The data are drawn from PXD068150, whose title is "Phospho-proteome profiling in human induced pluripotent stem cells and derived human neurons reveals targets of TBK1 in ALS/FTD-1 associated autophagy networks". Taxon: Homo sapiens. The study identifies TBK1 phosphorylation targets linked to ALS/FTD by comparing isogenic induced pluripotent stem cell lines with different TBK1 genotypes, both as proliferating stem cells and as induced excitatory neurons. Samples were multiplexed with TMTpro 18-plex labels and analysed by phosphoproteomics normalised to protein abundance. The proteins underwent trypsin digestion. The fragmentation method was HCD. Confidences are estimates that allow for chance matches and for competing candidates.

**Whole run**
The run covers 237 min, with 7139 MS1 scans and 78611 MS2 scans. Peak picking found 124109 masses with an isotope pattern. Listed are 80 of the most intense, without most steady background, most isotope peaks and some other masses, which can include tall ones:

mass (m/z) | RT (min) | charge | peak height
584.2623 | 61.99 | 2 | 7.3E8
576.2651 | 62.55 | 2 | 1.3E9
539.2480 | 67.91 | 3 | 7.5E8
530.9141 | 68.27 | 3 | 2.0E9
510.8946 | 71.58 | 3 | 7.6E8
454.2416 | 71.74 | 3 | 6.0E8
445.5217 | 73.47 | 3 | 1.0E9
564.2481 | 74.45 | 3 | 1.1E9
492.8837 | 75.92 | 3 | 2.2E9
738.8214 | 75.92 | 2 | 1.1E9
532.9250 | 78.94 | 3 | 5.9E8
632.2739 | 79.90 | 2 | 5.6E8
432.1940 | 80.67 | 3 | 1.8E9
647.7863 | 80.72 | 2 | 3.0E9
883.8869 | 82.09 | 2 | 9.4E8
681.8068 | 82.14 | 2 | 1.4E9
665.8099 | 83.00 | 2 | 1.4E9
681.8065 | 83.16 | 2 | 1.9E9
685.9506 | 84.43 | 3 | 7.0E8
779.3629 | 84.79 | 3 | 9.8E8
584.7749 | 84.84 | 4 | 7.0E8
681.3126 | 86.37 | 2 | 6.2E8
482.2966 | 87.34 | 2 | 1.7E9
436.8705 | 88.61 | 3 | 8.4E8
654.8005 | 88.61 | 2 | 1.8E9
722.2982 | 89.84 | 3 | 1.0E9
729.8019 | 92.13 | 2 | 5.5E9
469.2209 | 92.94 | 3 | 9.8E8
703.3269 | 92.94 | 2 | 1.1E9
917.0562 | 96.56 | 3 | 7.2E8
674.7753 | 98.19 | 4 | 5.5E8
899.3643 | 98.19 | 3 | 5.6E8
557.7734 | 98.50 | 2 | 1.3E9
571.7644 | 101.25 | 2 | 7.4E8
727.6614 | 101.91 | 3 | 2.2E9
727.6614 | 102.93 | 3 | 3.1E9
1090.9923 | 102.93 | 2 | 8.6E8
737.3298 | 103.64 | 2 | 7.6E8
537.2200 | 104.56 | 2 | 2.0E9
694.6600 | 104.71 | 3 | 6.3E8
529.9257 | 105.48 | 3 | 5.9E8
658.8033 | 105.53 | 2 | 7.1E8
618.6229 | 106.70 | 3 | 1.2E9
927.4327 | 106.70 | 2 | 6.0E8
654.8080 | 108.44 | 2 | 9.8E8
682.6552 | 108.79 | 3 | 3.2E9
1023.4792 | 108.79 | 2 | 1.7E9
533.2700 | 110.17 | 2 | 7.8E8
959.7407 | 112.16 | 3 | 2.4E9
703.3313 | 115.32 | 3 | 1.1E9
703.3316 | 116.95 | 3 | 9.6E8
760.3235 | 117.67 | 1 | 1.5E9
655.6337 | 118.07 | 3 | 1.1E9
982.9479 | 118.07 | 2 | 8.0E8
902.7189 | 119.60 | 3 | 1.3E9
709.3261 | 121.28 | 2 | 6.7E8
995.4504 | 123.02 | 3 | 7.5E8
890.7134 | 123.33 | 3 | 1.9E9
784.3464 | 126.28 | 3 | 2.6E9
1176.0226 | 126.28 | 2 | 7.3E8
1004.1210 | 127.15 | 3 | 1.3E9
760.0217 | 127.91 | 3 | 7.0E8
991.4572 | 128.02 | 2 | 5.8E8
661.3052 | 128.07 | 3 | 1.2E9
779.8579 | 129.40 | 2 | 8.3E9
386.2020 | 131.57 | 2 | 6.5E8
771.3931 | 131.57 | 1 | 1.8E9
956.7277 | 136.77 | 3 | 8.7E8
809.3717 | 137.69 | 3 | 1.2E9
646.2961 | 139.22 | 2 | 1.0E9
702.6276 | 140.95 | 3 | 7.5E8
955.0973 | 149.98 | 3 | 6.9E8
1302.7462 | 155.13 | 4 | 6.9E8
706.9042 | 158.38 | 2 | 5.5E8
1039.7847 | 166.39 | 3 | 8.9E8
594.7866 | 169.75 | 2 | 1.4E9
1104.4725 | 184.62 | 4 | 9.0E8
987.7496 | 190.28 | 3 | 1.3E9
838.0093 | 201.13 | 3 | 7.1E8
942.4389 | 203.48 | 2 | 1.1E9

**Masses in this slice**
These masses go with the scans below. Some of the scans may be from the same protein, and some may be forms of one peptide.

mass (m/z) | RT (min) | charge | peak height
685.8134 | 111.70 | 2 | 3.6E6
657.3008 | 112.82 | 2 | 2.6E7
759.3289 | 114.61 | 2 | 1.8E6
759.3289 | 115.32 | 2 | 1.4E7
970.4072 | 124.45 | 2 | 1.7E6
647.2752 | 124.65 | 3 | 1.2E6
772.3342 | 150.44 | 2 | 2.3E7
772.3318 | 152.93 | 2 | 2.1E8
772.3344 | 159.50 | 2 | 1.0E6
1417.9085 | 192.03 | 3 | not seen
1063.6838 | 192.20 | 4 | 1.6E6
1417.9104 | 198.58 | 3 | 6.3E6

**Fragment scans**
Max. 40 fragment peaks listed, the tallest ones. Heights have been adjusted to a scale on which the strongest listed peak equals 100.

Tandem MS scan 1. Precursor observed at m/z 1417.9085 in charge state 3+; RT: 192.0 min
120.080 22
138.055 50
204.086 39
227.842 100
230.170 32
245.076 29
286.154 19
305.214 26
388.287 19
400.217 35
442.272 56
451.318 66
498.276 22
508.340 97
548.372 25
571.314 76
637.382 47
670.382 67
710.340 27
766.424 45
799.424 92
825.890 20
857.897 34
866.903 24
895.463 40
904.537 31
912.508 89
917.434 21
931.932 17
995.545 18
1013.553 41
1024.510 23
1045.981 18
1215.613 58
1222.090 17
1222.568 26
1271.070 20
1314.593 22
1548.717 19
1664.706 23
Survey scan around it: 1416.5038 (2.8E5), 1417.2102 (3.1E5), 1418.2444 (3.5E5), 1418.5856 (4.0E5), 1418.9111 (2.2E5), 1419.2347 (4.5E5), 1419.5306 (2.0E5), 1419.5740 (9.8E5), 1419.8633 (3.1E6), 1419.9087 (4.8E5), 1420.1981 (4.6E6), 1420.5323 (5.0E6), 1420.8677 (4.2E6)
Top candidate: (tmtpro)-HEVEITSDGM(ox)ETT(ph)FIDSVEDS(ph)ES(ph)EEEEEGK(tmtpro) 0.30 or (tmtpro)-HEVEITSDGM(ox)ETT(ph)FIDS(ph)VEDSES(ph)EEEEEGK(tmtpro) 0.30 or (tmtpro)-HEVEITSDGM(ox)ET(ph)TFIDSVEDS(ph)ES(ph)EEEEEGK(tmtpro) 0.15 or (tmtpro)-HEVEITSDGM(ox)ET(ph)TFIDS(ph)VEDSES(ph)EEEEEGK(tmtpro) 0.15
The site of the modification is ambiguous.
From: LINE-1 type transposase domain-containing protein 1 (L1TD1, Q5T7N2)
Identified fragments for the first candidate: 508.34 is y2, 799.42 is b4, 912.51 is b5, 571.31 is b2, 670.38 is b3, 451.32 is y1, 1215.61 is b8, 442.27 is b1, 637.38 is y3, 766.42 is y4, 1013.55 is b6, 895.46 is y5, 400.22 is b4²⁺, 245.08 is internal ED, 710.34 is b10²⁺, 305.21 is cleaved tag, 1222.57 is y8-H3PO4, 866.90 is b13-H3PO4²⁺, 1024.51 is y6, 120.08 is Imm-F, 498.28 is b6-H2O²⁺, 1548.72 is b11, 995.55 is b6-H2O

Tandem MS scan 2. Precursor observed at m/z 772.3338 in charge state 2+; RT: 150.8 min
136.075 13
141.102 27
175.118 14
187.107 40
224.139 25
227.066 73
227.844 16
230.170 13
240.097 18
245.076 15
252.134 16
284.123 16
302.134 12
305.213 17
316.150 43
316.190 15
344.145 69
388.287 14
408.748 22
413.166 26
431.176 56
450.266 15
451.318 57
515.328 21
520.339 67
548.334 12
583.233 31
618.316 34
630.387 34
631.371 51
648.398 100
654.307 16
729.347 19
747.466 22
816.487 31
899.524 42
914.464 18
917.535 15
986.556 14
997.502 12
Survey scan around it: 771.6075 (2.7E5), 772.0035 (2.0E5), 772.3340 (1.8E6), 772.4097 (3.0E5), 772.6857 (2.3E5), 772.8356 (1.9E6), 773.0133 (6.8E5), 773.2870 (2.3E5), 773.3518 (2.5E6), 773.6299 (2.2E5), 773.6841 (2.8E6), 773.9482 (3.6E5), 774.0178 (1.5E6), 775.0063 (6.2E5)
Top candidate: (ac)-SDVSTS(ph)VQS(ph)K(tmtpro) 0.90 or (ac)-SDVST(ph)SVQS(ph)K(tmtpro) 0.05
The site of the modification is ambiguous.
From: LINE-1 type transposase domain-containing protein 1 (L1TD1, Q5T7N2)
Identified fragments for the first candidate: 648.40 is y3-H3PO4, 227.07 is b2-H2O, 344.15 is b3, 520.34 is y2-H3PO4, 451.32 is y1, 431.18 is b4, 316.15 is a3, 187.11 is internal VS, 618.32 is y2, 413.17 is b4-H2O, 747.47 is y4-H3PO4, 729.35 is y3-NH3, 914.46 is y5-H3PO4, 305.21 is cleaved tag, 284.12 is internal DVS-H2O, 245.08 is b2, 302.13 is internal DVS

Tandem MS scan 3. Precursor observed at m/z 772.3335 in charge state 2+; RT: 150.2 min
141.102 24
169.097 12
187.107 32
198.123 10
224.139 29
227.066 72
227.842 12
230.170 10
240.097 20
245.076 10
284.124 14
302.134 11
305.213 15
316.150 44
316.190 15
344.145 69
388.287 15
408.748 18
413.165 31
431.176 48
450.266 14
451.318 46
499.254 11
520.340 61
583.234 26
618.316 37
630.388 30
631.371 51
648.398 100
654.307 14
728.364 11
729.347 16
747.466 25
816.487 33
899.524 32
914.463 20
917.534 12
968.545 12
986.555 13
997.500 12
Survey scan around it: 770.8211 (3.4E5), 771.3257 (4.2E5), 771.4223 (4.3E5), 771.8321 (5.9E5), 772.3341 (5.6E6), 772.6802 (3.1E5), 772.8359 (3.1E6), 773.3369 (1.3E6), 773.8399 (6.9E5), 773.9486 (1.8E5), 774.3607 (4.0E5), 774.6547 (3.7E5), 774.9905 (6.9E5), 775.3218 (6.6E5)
Same precursor as scan 2. Recurring here: that scan's b2, b3, b4, y1 and y2.
Top candidate: (ac)-SDVSTS(ph)VQS(ph)K(tmtpro) 0.85 or (ac)-SDVST(ph)SVQS(ph)K(tmtpro) 0.05 or (ac)-SDVS(ph)TSVQS(ph)K(tmtpro) 0.05
The site of the modification is ambiguous.
From: LINE-1 type transposase domain-containing protein 1 (L1TD1, Q5T7N2)
Identified fragments for the first candidate: 648.40 is y3-H3PO4, 227.07 is b2-H2O, 344.15 is b3, 520.34 is y2-H3PO4, 431.18 is b4, 451.32 is y1, 316.15 is a3, 618.32 is y2, 187.11 is internal VS, 413.17 is b4-H2O, 747.47 is y4-H3PO4, 914.46 is y5-H3PO4, 729.35 is y3-NH3, 305.21 is cleaved tag, 284.12 is internal DVS-H2O, 169.10 is internal VS-H2O, 728.36 is y3-H2O, 302.13 is internal DVS, 245.08 is b2

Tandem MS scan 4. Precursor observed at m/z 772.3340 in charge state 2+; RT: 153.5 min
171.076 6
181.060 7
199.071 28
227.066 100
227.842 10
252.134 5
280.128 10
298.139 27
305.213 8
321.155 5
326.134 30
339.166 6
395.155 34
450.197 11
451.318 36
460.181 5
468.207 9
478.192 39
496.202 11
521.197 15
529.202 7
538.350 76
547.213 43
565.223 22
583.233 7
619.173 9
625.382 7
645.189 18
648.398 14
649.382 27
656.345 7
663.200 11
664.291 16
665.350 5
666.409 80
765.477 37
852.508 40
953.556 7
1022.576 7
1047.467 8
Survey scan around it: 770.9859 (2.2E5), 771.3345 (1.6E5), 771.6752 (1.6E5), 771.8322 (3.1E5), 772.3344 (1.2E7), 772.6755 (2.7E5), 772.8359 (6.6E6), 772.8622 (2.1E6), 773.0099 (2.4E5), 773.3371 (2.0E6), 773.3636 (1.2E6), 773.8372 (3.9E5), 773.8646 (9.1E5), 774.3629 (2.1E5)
Top candidate: (ac)-S(ph)DVS(ph)TSVQSK(tmtpro) 0.98
From: LINE-1 type transposase domain-containing protein 1 (L1TD1, Q5T7N2)
Identified fragments: 227.07 is b2-H3PO4, 666.41 is y3, 538.35 is y2, 852.51 is y5, 765.48 is y4, 451.32 is y1, 326.13 is b3-H3PO4, 649.38 is y3-NH3, 648.40 is y3-H2O, 305.21 is cleaved tag, 1022.58 is y7-H3PO4, 953.56 is y6

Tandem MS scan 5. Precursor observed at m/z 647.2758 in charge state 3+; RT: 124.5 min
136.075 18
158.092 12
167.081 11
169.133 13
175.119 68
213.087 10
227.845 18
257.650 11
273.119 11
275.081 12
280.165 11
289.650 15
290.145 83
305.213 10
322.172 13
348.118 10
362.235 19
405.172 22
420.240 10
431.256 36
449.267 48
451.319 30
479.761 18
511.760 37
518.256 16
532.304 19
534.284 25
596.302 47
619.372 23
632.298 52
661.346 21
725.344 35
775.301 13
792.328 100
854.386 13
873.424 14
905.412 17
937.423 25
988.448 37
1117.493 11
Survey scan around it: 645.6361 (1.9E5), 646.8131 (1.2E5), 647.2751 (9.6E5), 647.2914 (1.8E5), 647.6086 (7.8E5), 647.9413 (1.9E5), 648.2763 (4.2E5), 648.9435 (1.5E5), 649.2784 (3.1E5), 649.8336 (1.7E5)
Top candidate: (tmtpro)-GSM(ox)EET(ph)LC(cam)NIDDR 0.99
From: LINE-1 type transposase domain-containing protein 1 (L1TD1, Q5T7N2)
Identified fragments: 792.33 is y6, 290.15 is y2, 175.12 is y1, 632.30 is y5, 449.27 is b2, 596.30 is b3, 988.45 is y8-H3PO4, 431.26 is b2-H2O, 725.34 is b4, 937.42 is b6-H3PO4, 405.17 is y3, 661.35 is b4-CH4SO, 532.30 is b3-CH4SO, 362.24 is b1, 905.41 is y7, 518.26 is y4, 854.39 is b5, 775.30 is y6-NH3, 158.09 is y1-NH3, 275.08 is internal C(cam)N, 273.12 is y2-NH3, 1117.49 is y9-H3PO4, 305.21 is cleaved tag

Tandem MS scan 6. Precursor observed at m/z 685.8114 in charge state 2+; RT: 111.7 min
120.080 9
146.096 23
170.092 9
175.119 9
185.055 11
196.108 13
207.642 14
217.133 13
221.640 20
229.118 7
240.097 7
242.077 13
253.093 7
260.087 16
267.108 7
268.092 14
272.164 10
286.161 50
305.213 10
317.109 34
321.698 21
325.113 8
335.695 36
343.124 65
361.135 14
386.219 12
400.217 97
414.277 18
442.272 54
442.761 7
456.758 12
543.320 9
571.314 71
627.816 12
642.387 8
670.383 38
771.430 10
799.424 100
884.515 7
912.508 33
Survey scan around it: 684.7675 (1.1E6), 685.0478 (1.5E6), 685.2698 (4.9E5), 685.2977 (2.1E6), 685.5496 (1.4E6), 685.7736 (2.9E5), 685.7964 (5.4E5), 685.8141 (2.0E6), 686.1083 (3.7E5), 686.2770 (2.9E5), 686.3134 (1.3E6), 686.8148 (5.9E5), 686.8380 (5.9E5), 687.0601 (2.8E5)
Top candidate: (tmtpro)-HEVEITS(ph)DG 0.70 or (tmtpro)-HEVEIT(ph)SDG 0.25
The site of the modification is ambiguous.
From: LINE-1 type transposase domain-containing protein 1 (L1TD1, Q5T7N2)
Identified fragments for the first candidate: 799.42 is b4, 400.22 is b4²⁺, 571.31 is b2, 442.27 is b1, 670.38 is b3, 912.51 is b5, 414.28 is a1, 260.09 is y3-H3PO4, 361.14 is y4-H3PO4, 456.76 is b5²⁺, 771.43 is a4, 305.21 is cleaved tag, 543.32 is a2, 642.39 is a3, 884.52 is a5, 229.12 is internal EV

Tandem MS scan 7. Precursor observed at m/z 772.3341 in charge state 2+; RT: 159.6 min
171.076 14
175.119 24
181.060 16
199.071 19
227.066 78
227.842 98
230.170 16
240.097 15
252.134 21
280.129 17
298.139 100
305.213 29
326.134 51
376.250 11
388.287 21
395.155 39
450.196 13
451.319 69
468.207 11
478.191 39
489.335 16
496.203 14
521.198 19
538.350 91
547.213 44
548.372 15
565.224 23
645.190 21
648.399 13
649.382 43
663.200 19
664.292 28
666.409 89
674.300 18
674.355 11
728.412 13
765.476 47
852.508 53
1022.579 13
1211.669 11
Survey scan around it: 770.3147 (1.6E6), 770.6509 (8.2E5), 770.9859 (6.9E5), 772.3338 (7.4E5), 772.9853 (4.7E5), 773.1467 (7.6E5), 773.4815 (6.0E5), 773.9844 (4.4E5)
The same precursor as scan 4, but 6 min later. Recurring here: that scan's y1, y2, y3, y4 and y5.
Top candidate: (ac)-S(ph)DVS(ph)TSVQSK(tmtpro) 0.90 or (ac)-S(ph)DVST(ph)SVQSK(tmtpro) 0.10
The site of the modification is ambiguous.
From: LINE-1 type transposase domain-containing protein 1 (L1TD1, Q5T7N2)
Identified fragments for the first candidate: 538.35 is y2, 666.41 is y3, 227.07 is b2-H3PO4, 451.32 is y1, 852.51 is y5, 326.13 is b3-H3PO4, 765.48 is y4, 649.38 is y3-NH3, 305.21 is cleaved tag, 648.40 is y3-H2O, 1022.58 is y7-H3PO4

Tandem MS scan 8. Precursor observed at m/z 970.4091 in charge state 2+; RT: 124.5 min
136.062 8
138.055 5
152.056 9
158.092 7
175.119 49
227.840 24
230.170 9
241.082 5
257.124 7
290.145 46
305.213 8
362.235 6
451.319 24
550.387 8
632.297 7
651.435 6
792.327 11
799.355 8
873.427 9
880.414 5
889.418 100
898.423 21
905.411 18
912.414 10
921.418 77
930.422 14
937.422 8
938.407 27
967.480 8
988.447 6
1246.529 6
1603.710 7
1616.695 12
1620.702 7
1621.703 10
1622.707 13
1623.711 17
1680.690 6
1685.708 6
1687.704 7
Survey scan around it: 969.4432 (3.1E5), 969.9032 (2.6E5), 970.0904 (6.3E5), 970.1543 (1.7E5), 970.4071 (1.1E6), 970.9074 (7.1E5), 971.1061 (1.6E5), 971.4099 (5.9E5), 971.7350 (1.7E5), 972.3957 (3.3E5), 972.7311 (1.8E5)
The same neutral mass as scan 5, in a different charge state and at about the same time. Recurring here: that scan's b1, y1, y2, y5, y6 and y7.
Top candidate: (tmtpro)-GSM(ox)EET(ph)LC(cam)NIDDR 0.95
From: LINE-1 type transposase domain-containing protein 1 (L1TD1, Q5T7N2)
Identified fragments: 921.42 is precursor-H3PO4²⁺, 175.12 is y1, 290.15 is y2, 938.41 is precursor-CH4SO²⁺, 905.41 is y7, 792.33 is y6, 305.21 is cleaved tag, 937.42 is b6-H3PO4, 632.30 is y5, 158.09 is y1-NH3, 362.24 is b1, 988.45 is y8-H3PO4, 1246.53 is y10-H3PO4

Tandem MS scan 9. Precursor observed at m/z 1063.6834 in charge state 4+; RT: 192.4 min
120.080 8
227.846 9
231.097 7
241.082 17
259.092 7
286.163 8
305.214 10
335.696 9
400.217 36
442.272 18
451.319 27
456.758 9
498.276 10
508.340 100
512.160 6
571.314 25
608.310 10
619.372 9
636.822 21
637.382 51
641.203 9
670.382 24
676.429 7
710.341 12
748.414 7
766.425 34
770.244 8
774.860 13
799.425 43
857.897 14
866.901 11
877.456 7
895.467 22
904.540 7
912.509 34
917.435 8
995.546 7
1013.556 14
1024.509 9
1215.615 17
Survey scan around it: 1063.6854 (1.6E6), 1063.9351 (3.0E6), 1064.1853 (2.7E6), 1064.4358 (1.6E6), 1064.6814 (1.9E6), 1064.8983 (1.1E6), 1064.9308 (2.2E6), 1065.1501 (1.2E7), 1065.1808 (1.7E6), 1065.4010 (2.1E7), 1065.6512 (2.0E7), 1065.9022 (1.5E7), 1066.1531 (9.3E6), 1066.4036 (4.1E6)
Top candidate: (tmtpro)-HEVEITSDGM(ox)ETT(ph)FIDS(ph)VEDS(ph)ESEEEEEGK(tmtpro) 0.15 or (tmtpro)-HEVEITSDGM(ox)ETT(ph)FIDSVEDS(ph)ES(ph)EEEEEGK(tmtpro) 0.15 or (tmtpro)-HEVEITSDGM(ox)ET(ph)TFIDS(ph)VEDS(ph)ESEEEEEGK(tmtpro) 0.15 or (tmtpro)-HEVEITSDGM(ox)ETT(ph)FIDS(ph)VEDSES(ph)EEEEEGK(tmtpro) 0.15
The site of the modification is ambiguous.
From: LINE-1 type transposase domain-containing protein 1 (L1TD1, Q5T7N2), if the peptide is right
Identified fragments for the first candidate: 508.34 is y2, 637.38 is y3, 799.43 is b4, 400.22 is b4²⁺, 766.43 is y4, 912.51 is b5, 451.32 is y1, 571.31 is b2, 670.38 is b3, 895.47 is y5, 636.82 is b9²⁺, 442.27 is b1, 241.08 is internal EE-H2O, 1215.62 is b8, 1013.56 is b6, 774.86 is b11²⁺, 710.34 is b10²⁺, 866.90 is b13-H3PO4²⁺, 498.28 is b6-H2O²⁺, 608.31 is b8²⁺, 305.21 is cleaved tag, 1024.51 is y6, 335.70 is b3²⁺, 456.76 is b5²⁺, 619.37 is y3-H2O, 120.08 is Imm-F, 286.16 is b2²⁺, 995.55 is b6-H2O, 877.46 is y5-H2O, 748.41 is y4-H2O, 231.10 is internal ET, 259.09 is internal EE

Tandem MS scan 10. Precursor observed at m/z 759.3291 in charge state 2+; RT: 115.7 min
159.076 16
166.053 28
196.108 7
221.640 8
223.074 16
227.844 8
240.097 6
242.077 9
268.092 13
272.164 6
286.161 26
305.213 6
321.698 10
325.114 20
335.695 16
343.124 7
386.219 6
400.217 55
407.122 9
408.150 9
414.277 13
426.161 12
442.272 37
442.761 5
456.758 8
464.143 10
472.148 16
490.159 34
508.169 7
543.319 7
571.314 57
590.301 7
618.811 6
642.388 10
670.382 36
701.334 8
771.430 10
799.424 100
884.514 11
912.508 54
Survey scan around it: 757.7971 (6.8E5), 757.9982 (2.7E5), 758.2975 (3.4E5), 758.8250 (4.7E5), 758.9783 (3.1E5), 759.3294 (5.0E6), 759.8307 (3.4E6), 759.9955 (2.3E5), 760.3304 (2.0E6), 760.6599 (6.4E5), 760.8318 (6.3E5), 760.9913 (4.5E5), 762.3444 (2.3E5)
Top candidate: (tmtpro)-HEVEITS(ph)DGM(ox) 0.90 or (tmtpro)-HEVEIT(ph)SDGM(ox) 0.10
The site of the modification is ambiguous.
From: LINE-1 type transposase domain-containing protein 1 (L1TD1, Q5T7N2)
Identified fragments for the first candidate: 799.42 is b4, 571.31 is b2, 912.51 is b5, 442.27 is b1, 670.38 is b3, 166.05 is y1, 159.08 is y2-CH4SO, 223.07 is y2, 414.28 is a1, 884.51 is a5, 642.39 is a3, 771.43 is a4, 407.12 is y4-H3PO4, 456.76 is b5²⁺, 508.17 is y5-H3PO4, 543.32 is a2, 305.21 is cleaved tag

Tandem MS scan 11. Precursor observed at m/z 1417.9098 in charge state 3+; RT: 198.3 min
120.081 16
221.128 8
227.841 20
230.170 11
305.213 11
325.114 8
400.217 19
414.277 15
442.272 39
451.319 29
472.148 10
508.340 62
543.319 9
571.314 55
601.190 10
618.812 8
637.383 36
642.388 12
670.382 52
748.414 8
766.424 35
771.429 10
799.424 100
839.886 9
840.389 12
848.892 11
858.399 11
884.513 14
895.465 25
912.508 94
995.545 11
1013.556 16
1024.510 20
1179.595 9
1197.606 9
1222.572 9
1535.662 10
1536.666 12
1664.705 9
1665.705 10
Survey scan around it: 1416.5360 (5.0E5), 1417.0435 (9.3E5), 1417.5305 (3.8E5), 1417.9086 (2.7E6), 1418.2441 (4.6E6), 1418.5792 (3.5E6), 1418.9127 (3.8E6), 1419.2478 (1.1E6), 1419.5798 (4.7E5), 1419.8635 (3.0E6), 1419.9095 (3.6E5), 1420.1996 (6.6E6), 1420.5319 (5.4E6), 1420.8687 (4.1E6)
Top candidate: (tmtpro)-HEVEITS(ph)DGM(ox)ETTFIDS(ph)VEDSES(ph)EEEEEGK(tmtpro) 0.10 or (tmtpro)-HEVEITS(ph)DGM(ox)ETTFIDSVEDS(ph)ES(ph)EEEEEGK(tmtpro) 0.10 or (tmtpro)-HEVEITSDGM(ox)ETTFIDS(ph)VEDS(ph)ES(ph)EEEEEGK(tmtpro) 0.10 or (tmtpro)-HEVEITS(ph)DGM(ox)ET(ph)TFIDSVEDSES(ph)EEEEEGK(tmtpro) 0.10
The site of the modification is ambiguous.
From: LINE-1 type transposase domain-containing protein 1 (L1TD1, Q5T7N2), if the peptide is right
Identified fragments for the first candidate: 799.42 is b4, 912.51 is b5, 508.34 is y2, 571.31 is b2, 670.38 is b3, 442.27 is b1, 637.38 is y3, 766.42 is y4, 451.32 is y1, 895.47 is y5, 1024.51 is y6, 400.22 is b4²⁺, 120.08 is Imm-F, 1013.56 is b6, 414.28 is a1, 884.51 is a5, 642.39 is a3, 305.21 is cleaved tag, 995.55 is b6-H2O, 771.43 is a4, 543.32 is a2, 1222.57 is y8-H3PO4, 1197.61 is b8-H3PO4, 748.41 is y4-H2O

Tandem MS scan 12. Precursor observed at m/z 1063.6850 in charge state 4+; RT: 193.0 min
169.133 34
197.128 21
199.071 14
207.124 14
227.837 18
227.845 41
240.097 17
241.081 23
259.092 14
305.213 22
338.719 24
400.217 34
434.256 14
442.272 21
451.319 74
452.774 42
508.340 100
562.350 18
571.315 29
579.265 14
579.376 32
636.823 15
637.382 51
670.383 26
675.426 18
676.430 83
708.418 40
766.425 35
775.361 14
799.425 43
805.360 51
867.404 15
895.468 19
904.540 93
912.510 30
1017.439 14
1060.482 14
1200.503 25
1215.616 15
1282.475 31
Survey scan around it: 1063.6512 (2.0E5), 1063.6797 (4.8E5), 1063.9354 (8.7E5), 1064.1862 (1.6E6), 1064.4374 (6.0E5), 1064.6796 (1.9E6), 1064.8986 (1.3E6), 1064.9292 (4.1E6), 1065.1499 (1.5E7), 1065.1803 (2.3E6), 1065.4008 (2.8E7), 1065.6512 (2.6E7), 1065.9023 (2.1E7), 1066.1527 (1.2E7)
Top candidate: (tmtpro)-HEVEITSDGM(ox)ETTFIDS(ph)VEDS(ph)ES(ph)EEEEEGK(tmtpro) 0.10 or (tmtpro)-HEVEITSDGM(ox)ETT(ph)FIDS(ph)VEDS(ph)ESEEEEEGK(tmtpro) 0.10 or (tmtpro)-HEVEITSDGM(ox)ETT(ph)FIDSVEDS(ph)ES(ph)EEEEEGK(tmtpro) 0.10 or (tmtpro)-HEVEITSDGM(ox)ET(ph)TFIDS(ph)VEDS(ph)ESEEEEEGK(tmtpro) 0.10
The site of the modification is ambiguous.
From: LINE-1 type transposase domain-containing protein 1 (L1TD1, Q5T7N2), if the peptide is right
Identified fragments for the first candidate: 508.34 is y2, 451.32 is y1, 637.38 is y3, 799.43 is b4, 766.43 is y4, 400.22 is b4²⁺, 912.51 is b5, 571.32 is b2, 670.38 is b3, 305.21 is cleaved tag, 442.27 is b1, 895.47 is y5, 636.82 is b9²⁺, 1215.62 is b8

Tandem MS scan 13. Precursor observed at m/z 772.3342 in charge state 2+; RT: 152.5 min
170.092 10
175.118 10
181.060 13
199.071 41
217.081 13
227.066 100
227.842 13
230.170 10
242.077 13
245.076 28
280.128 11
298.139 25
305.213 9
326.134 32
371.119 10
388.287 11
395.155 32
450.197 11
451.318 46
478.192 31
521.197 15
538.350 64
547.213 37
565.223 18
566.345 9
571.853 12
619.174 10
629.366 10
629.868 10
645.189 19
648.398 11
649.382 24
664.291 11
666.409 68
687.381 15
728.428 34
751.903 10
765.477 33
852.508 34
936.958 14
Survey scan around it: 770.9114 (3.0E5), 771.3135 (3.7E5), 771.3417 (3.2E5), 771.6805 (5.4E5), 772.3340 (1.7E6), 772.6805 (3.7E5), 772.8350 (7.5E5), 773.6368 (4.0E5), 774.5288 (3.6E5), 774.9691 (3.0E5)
The same precursor as scan 7, but 7 min earlier. The peaks in common include scan 7's y1, y2, y3, y4 and y5.
Top candidate: (ac)-S(ph)DVS(ph)TSVQSK(tmtpro) 0.60 or (ac)-SDVS(ph)T(ph)SVQSK(tmtpro) 0.20 or (ac)-S(ph)DVST(ph)SVQSK(tmtpro) 0.15
The site of the modification is ambiguous.
From: LINE-1 type transposase domain-containing protein 1 (L1TD1, Q5T7N2)
Identified fragments for the first candidate: 227.07 is b2-H3PO4, 666.41 is y3, 538.35 is y2, 451.32 is y1, 852.51 is y5, 765.48 is y4, 326.13 is b3-H3PO4, 649.38 is y3-NH3, 648.40 is y3-H2O, 305.21 is cleaved tag

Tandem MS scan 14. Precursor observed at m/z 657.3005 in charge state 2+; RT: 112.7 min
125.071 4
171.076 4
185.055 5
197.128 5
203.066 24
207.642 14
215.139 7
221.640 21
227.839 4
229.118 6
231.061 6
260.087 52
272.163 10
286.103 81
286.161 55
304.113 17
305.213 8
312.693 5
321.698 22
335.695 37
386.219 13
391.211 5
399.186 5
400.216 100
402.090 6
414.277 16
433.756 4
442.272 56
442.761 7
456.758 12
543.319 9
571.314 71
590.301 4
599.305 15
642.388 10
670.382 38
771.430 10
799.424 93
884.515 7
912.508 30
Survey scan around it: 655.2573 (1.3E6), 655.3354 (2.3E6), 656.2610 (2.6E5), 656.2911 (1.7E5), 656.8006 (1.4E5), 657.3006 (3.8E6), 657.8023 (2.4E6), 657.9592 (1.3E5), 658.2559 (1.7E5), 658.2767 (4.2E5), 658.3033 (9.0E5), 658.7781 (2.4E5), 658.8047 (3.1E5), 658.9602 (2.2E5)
Relative to scan 10, the neutral mass is about 204.06 Da lighter. The peaks in common include that scan's b1, b2, b3, b4, b5 and b5²⁺.
Top candidate: (tmtpro)-HEVEITS(ph)D 0.85 or (tmtpro)-HEVEIT(ph)SD 0.15
The site of the modification is ambiguous.
From: LINE-1 type transposase domain-containing protein 1 (L1TD1, Q5T7N2)
Identified fragments for the first candidate: 400.22 is b4²⁺, 799.42 is b4, 571.31 is b2, 442.27 is b1, 670.38 is b3, 912.51 is b5, 203.07 is y2-H3PO4, 304.11 is y3-H3PO4, 414.28 is a1, 456.76 is b5²⁺, 642.39 is a3, 771.43 is a4, 543.32 is a2, 305.21 is cleaved tag, 884.52 is a5, 215.14 is internal IT, 402.09 is y3, 229.12 is internal EV, 197.13 is internal IT-H2O, 391.21 is b4-H2O²⁺

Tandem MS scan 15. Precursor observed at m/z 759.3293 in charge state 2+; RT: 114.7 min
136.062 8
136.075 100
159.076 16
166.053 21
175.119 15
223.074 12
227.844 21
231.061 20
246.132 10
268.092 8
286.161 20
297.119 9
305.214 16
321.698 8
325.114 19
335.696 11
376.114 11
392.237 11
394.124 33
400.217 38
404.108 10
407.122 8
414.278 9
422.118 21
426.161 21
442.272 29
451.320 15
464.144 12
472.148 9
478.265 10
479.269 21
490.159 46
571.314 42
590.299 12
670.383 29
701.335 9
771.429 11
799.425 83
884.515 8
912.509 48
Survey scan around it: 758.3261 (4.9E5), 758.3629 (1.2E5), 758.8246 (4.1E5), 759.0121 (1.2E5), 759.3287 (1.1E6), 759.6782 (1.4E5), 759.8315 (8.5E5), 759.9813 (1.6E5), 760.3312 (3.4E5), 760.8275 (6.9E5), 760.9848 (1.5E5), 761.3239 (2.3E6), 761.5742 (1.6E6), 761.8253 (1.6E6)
Same precursor as scan 10. The peaks in common include that scan's b1, b2, b3, b4, b5, y1 and y2.
Top candidate: (tmtpro)-HEVEITS(ph)DGM(ox) 0.90 or (tmtpro)-HEVEIT(ph)SDGM(ox) 0.10
The site of the modification is ambiguous.
From: LINE-1 type transposase domain-containing protein 1 (L1TD1, Q5T7N2)
Identified fragments for the first candidate: 799.43 is b4, 912.51 is b5, 571.31 is b2, 442.27 is b1, 670.38 is b3, 166.05 is y1, 159.08 is y2-CH4SO, 305.21 is cleaved tag, 223.07 is y2, 771.43 is a4, 414.28 is a1, 884.52 is a5, 407.12 is y4-H3PO4

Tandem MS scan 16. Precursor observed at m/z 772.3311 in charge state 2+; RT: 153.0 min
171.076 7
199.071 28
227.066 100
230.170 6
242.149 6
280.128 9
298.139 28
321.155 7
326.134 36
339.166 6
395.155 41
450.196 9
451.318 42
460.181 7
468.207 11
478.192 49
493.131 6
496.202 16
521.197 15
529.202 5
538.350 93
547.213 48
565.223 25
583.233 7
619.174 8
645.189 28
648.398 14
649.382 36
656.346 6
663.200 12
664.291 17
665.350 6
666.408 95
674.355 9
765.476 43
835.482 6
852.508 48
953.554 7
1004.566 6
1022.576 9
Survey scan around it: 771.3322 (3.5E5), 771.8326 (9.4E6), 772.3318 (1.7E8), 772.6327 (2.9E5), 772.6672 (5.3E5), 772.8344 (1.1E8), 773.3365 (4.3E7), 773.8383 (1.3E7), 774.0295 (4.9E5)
The same precursor as scan 4. The peaks in common include that scan's y1, y2, y3, y4, y5 and y6.
Top candidate: (ac)-S(ph)DVS(ph)TSVQSK(tmtpro) 0.99
From: LINE-1 type transposase domain-containing protein 1 (L1TD1, Q5T7N2)
Identified fragments: 227.07 is b2-H3PO4, 666.41 is y3, 538.35 is y2, 852.51 is y5, 765.48 is y4, 451.32 is y1, 326.13 is b3-H3PO4, 649.38 is y3-NH3, 648.40 is y3-H2O, 1022.58 is y7-H3PO4, 953.55 is y6, 835.48 is y5-NH3, 493.13 is b4-H3PO4

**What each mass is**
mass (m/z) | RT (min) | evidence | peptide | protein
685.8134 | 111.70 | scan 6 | (tmtpro)-HEVEITS(ph)DG (site uncertain) | L1TD1
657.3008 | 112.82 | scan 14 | (tmtpro)-HEVEITS(ph)D (site uncertain) | L1TD1
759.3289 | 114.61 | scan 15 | (tmtpro)-HEVEITS(ph)DGM(ox) (site uncertain) | L1TD1
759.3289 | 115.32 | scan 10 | (tmtpro)-HEVEITS(ph)DGM(ox) (site uncertain) | L1TD1
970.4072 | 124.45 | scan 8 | (tmtpro)-GSM(ox)EET(ph)LC(cam)NIDDR | L1TD1
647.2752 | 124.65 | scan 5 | (tmtpro)-GSM(ox)EET(ph)LC(cam)NIDDR | L1TD1
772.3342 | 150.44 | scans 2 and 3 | (ac)-SDVSTS(ph)VQS(ph)K(tmtpro) (site uncertain) | L1TD1
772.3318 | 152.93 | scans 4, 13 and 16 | (ac)-S(ph)DVS(ph)TSVQSK(tmtpro) | L1TD1
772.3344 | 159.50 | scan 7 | (ac)-S(ph)DVS(ph)TSVQSK(tmtpro) (site uncertain) | L1TD1
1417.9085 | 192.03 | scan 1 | (tmtpro)-HEVEITSDGM(ox)ETT(ph)FIDSVEDS(ph)ES(ph)EEEEEGK(tmtpro) (site uncertain) | L1TD1
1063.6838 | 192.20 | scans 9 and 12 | (tmtpro)-HEVEITSDGM(ox)ETT(ph)FIDS(ph)VEDS(ph)ESEEEEEGK(tmtpro) (only a guess) | L1TD1, if the peptide is right
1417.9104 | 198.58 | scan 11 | (tmtpro)-HEVEITS(ph)DGM(ox)ETTFIDS(ph)VEDSES(ph)EEEEEGK(tmtpro) (only a guess) | L1TD1, if the peptide is right

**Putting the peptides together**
- Scans 1, 2, 3, 4, 5, 6, 7, 8, 10, 13, 14, 15 and 16: 6 peptides of LINE-1 type transposase domain-containing protein 1 (L1TD1, Q5T7N2). These scans cover residues 2-11, 172-184 and 456-485 of its 865 residues. Scans 9, 11 and 12 may belong here too.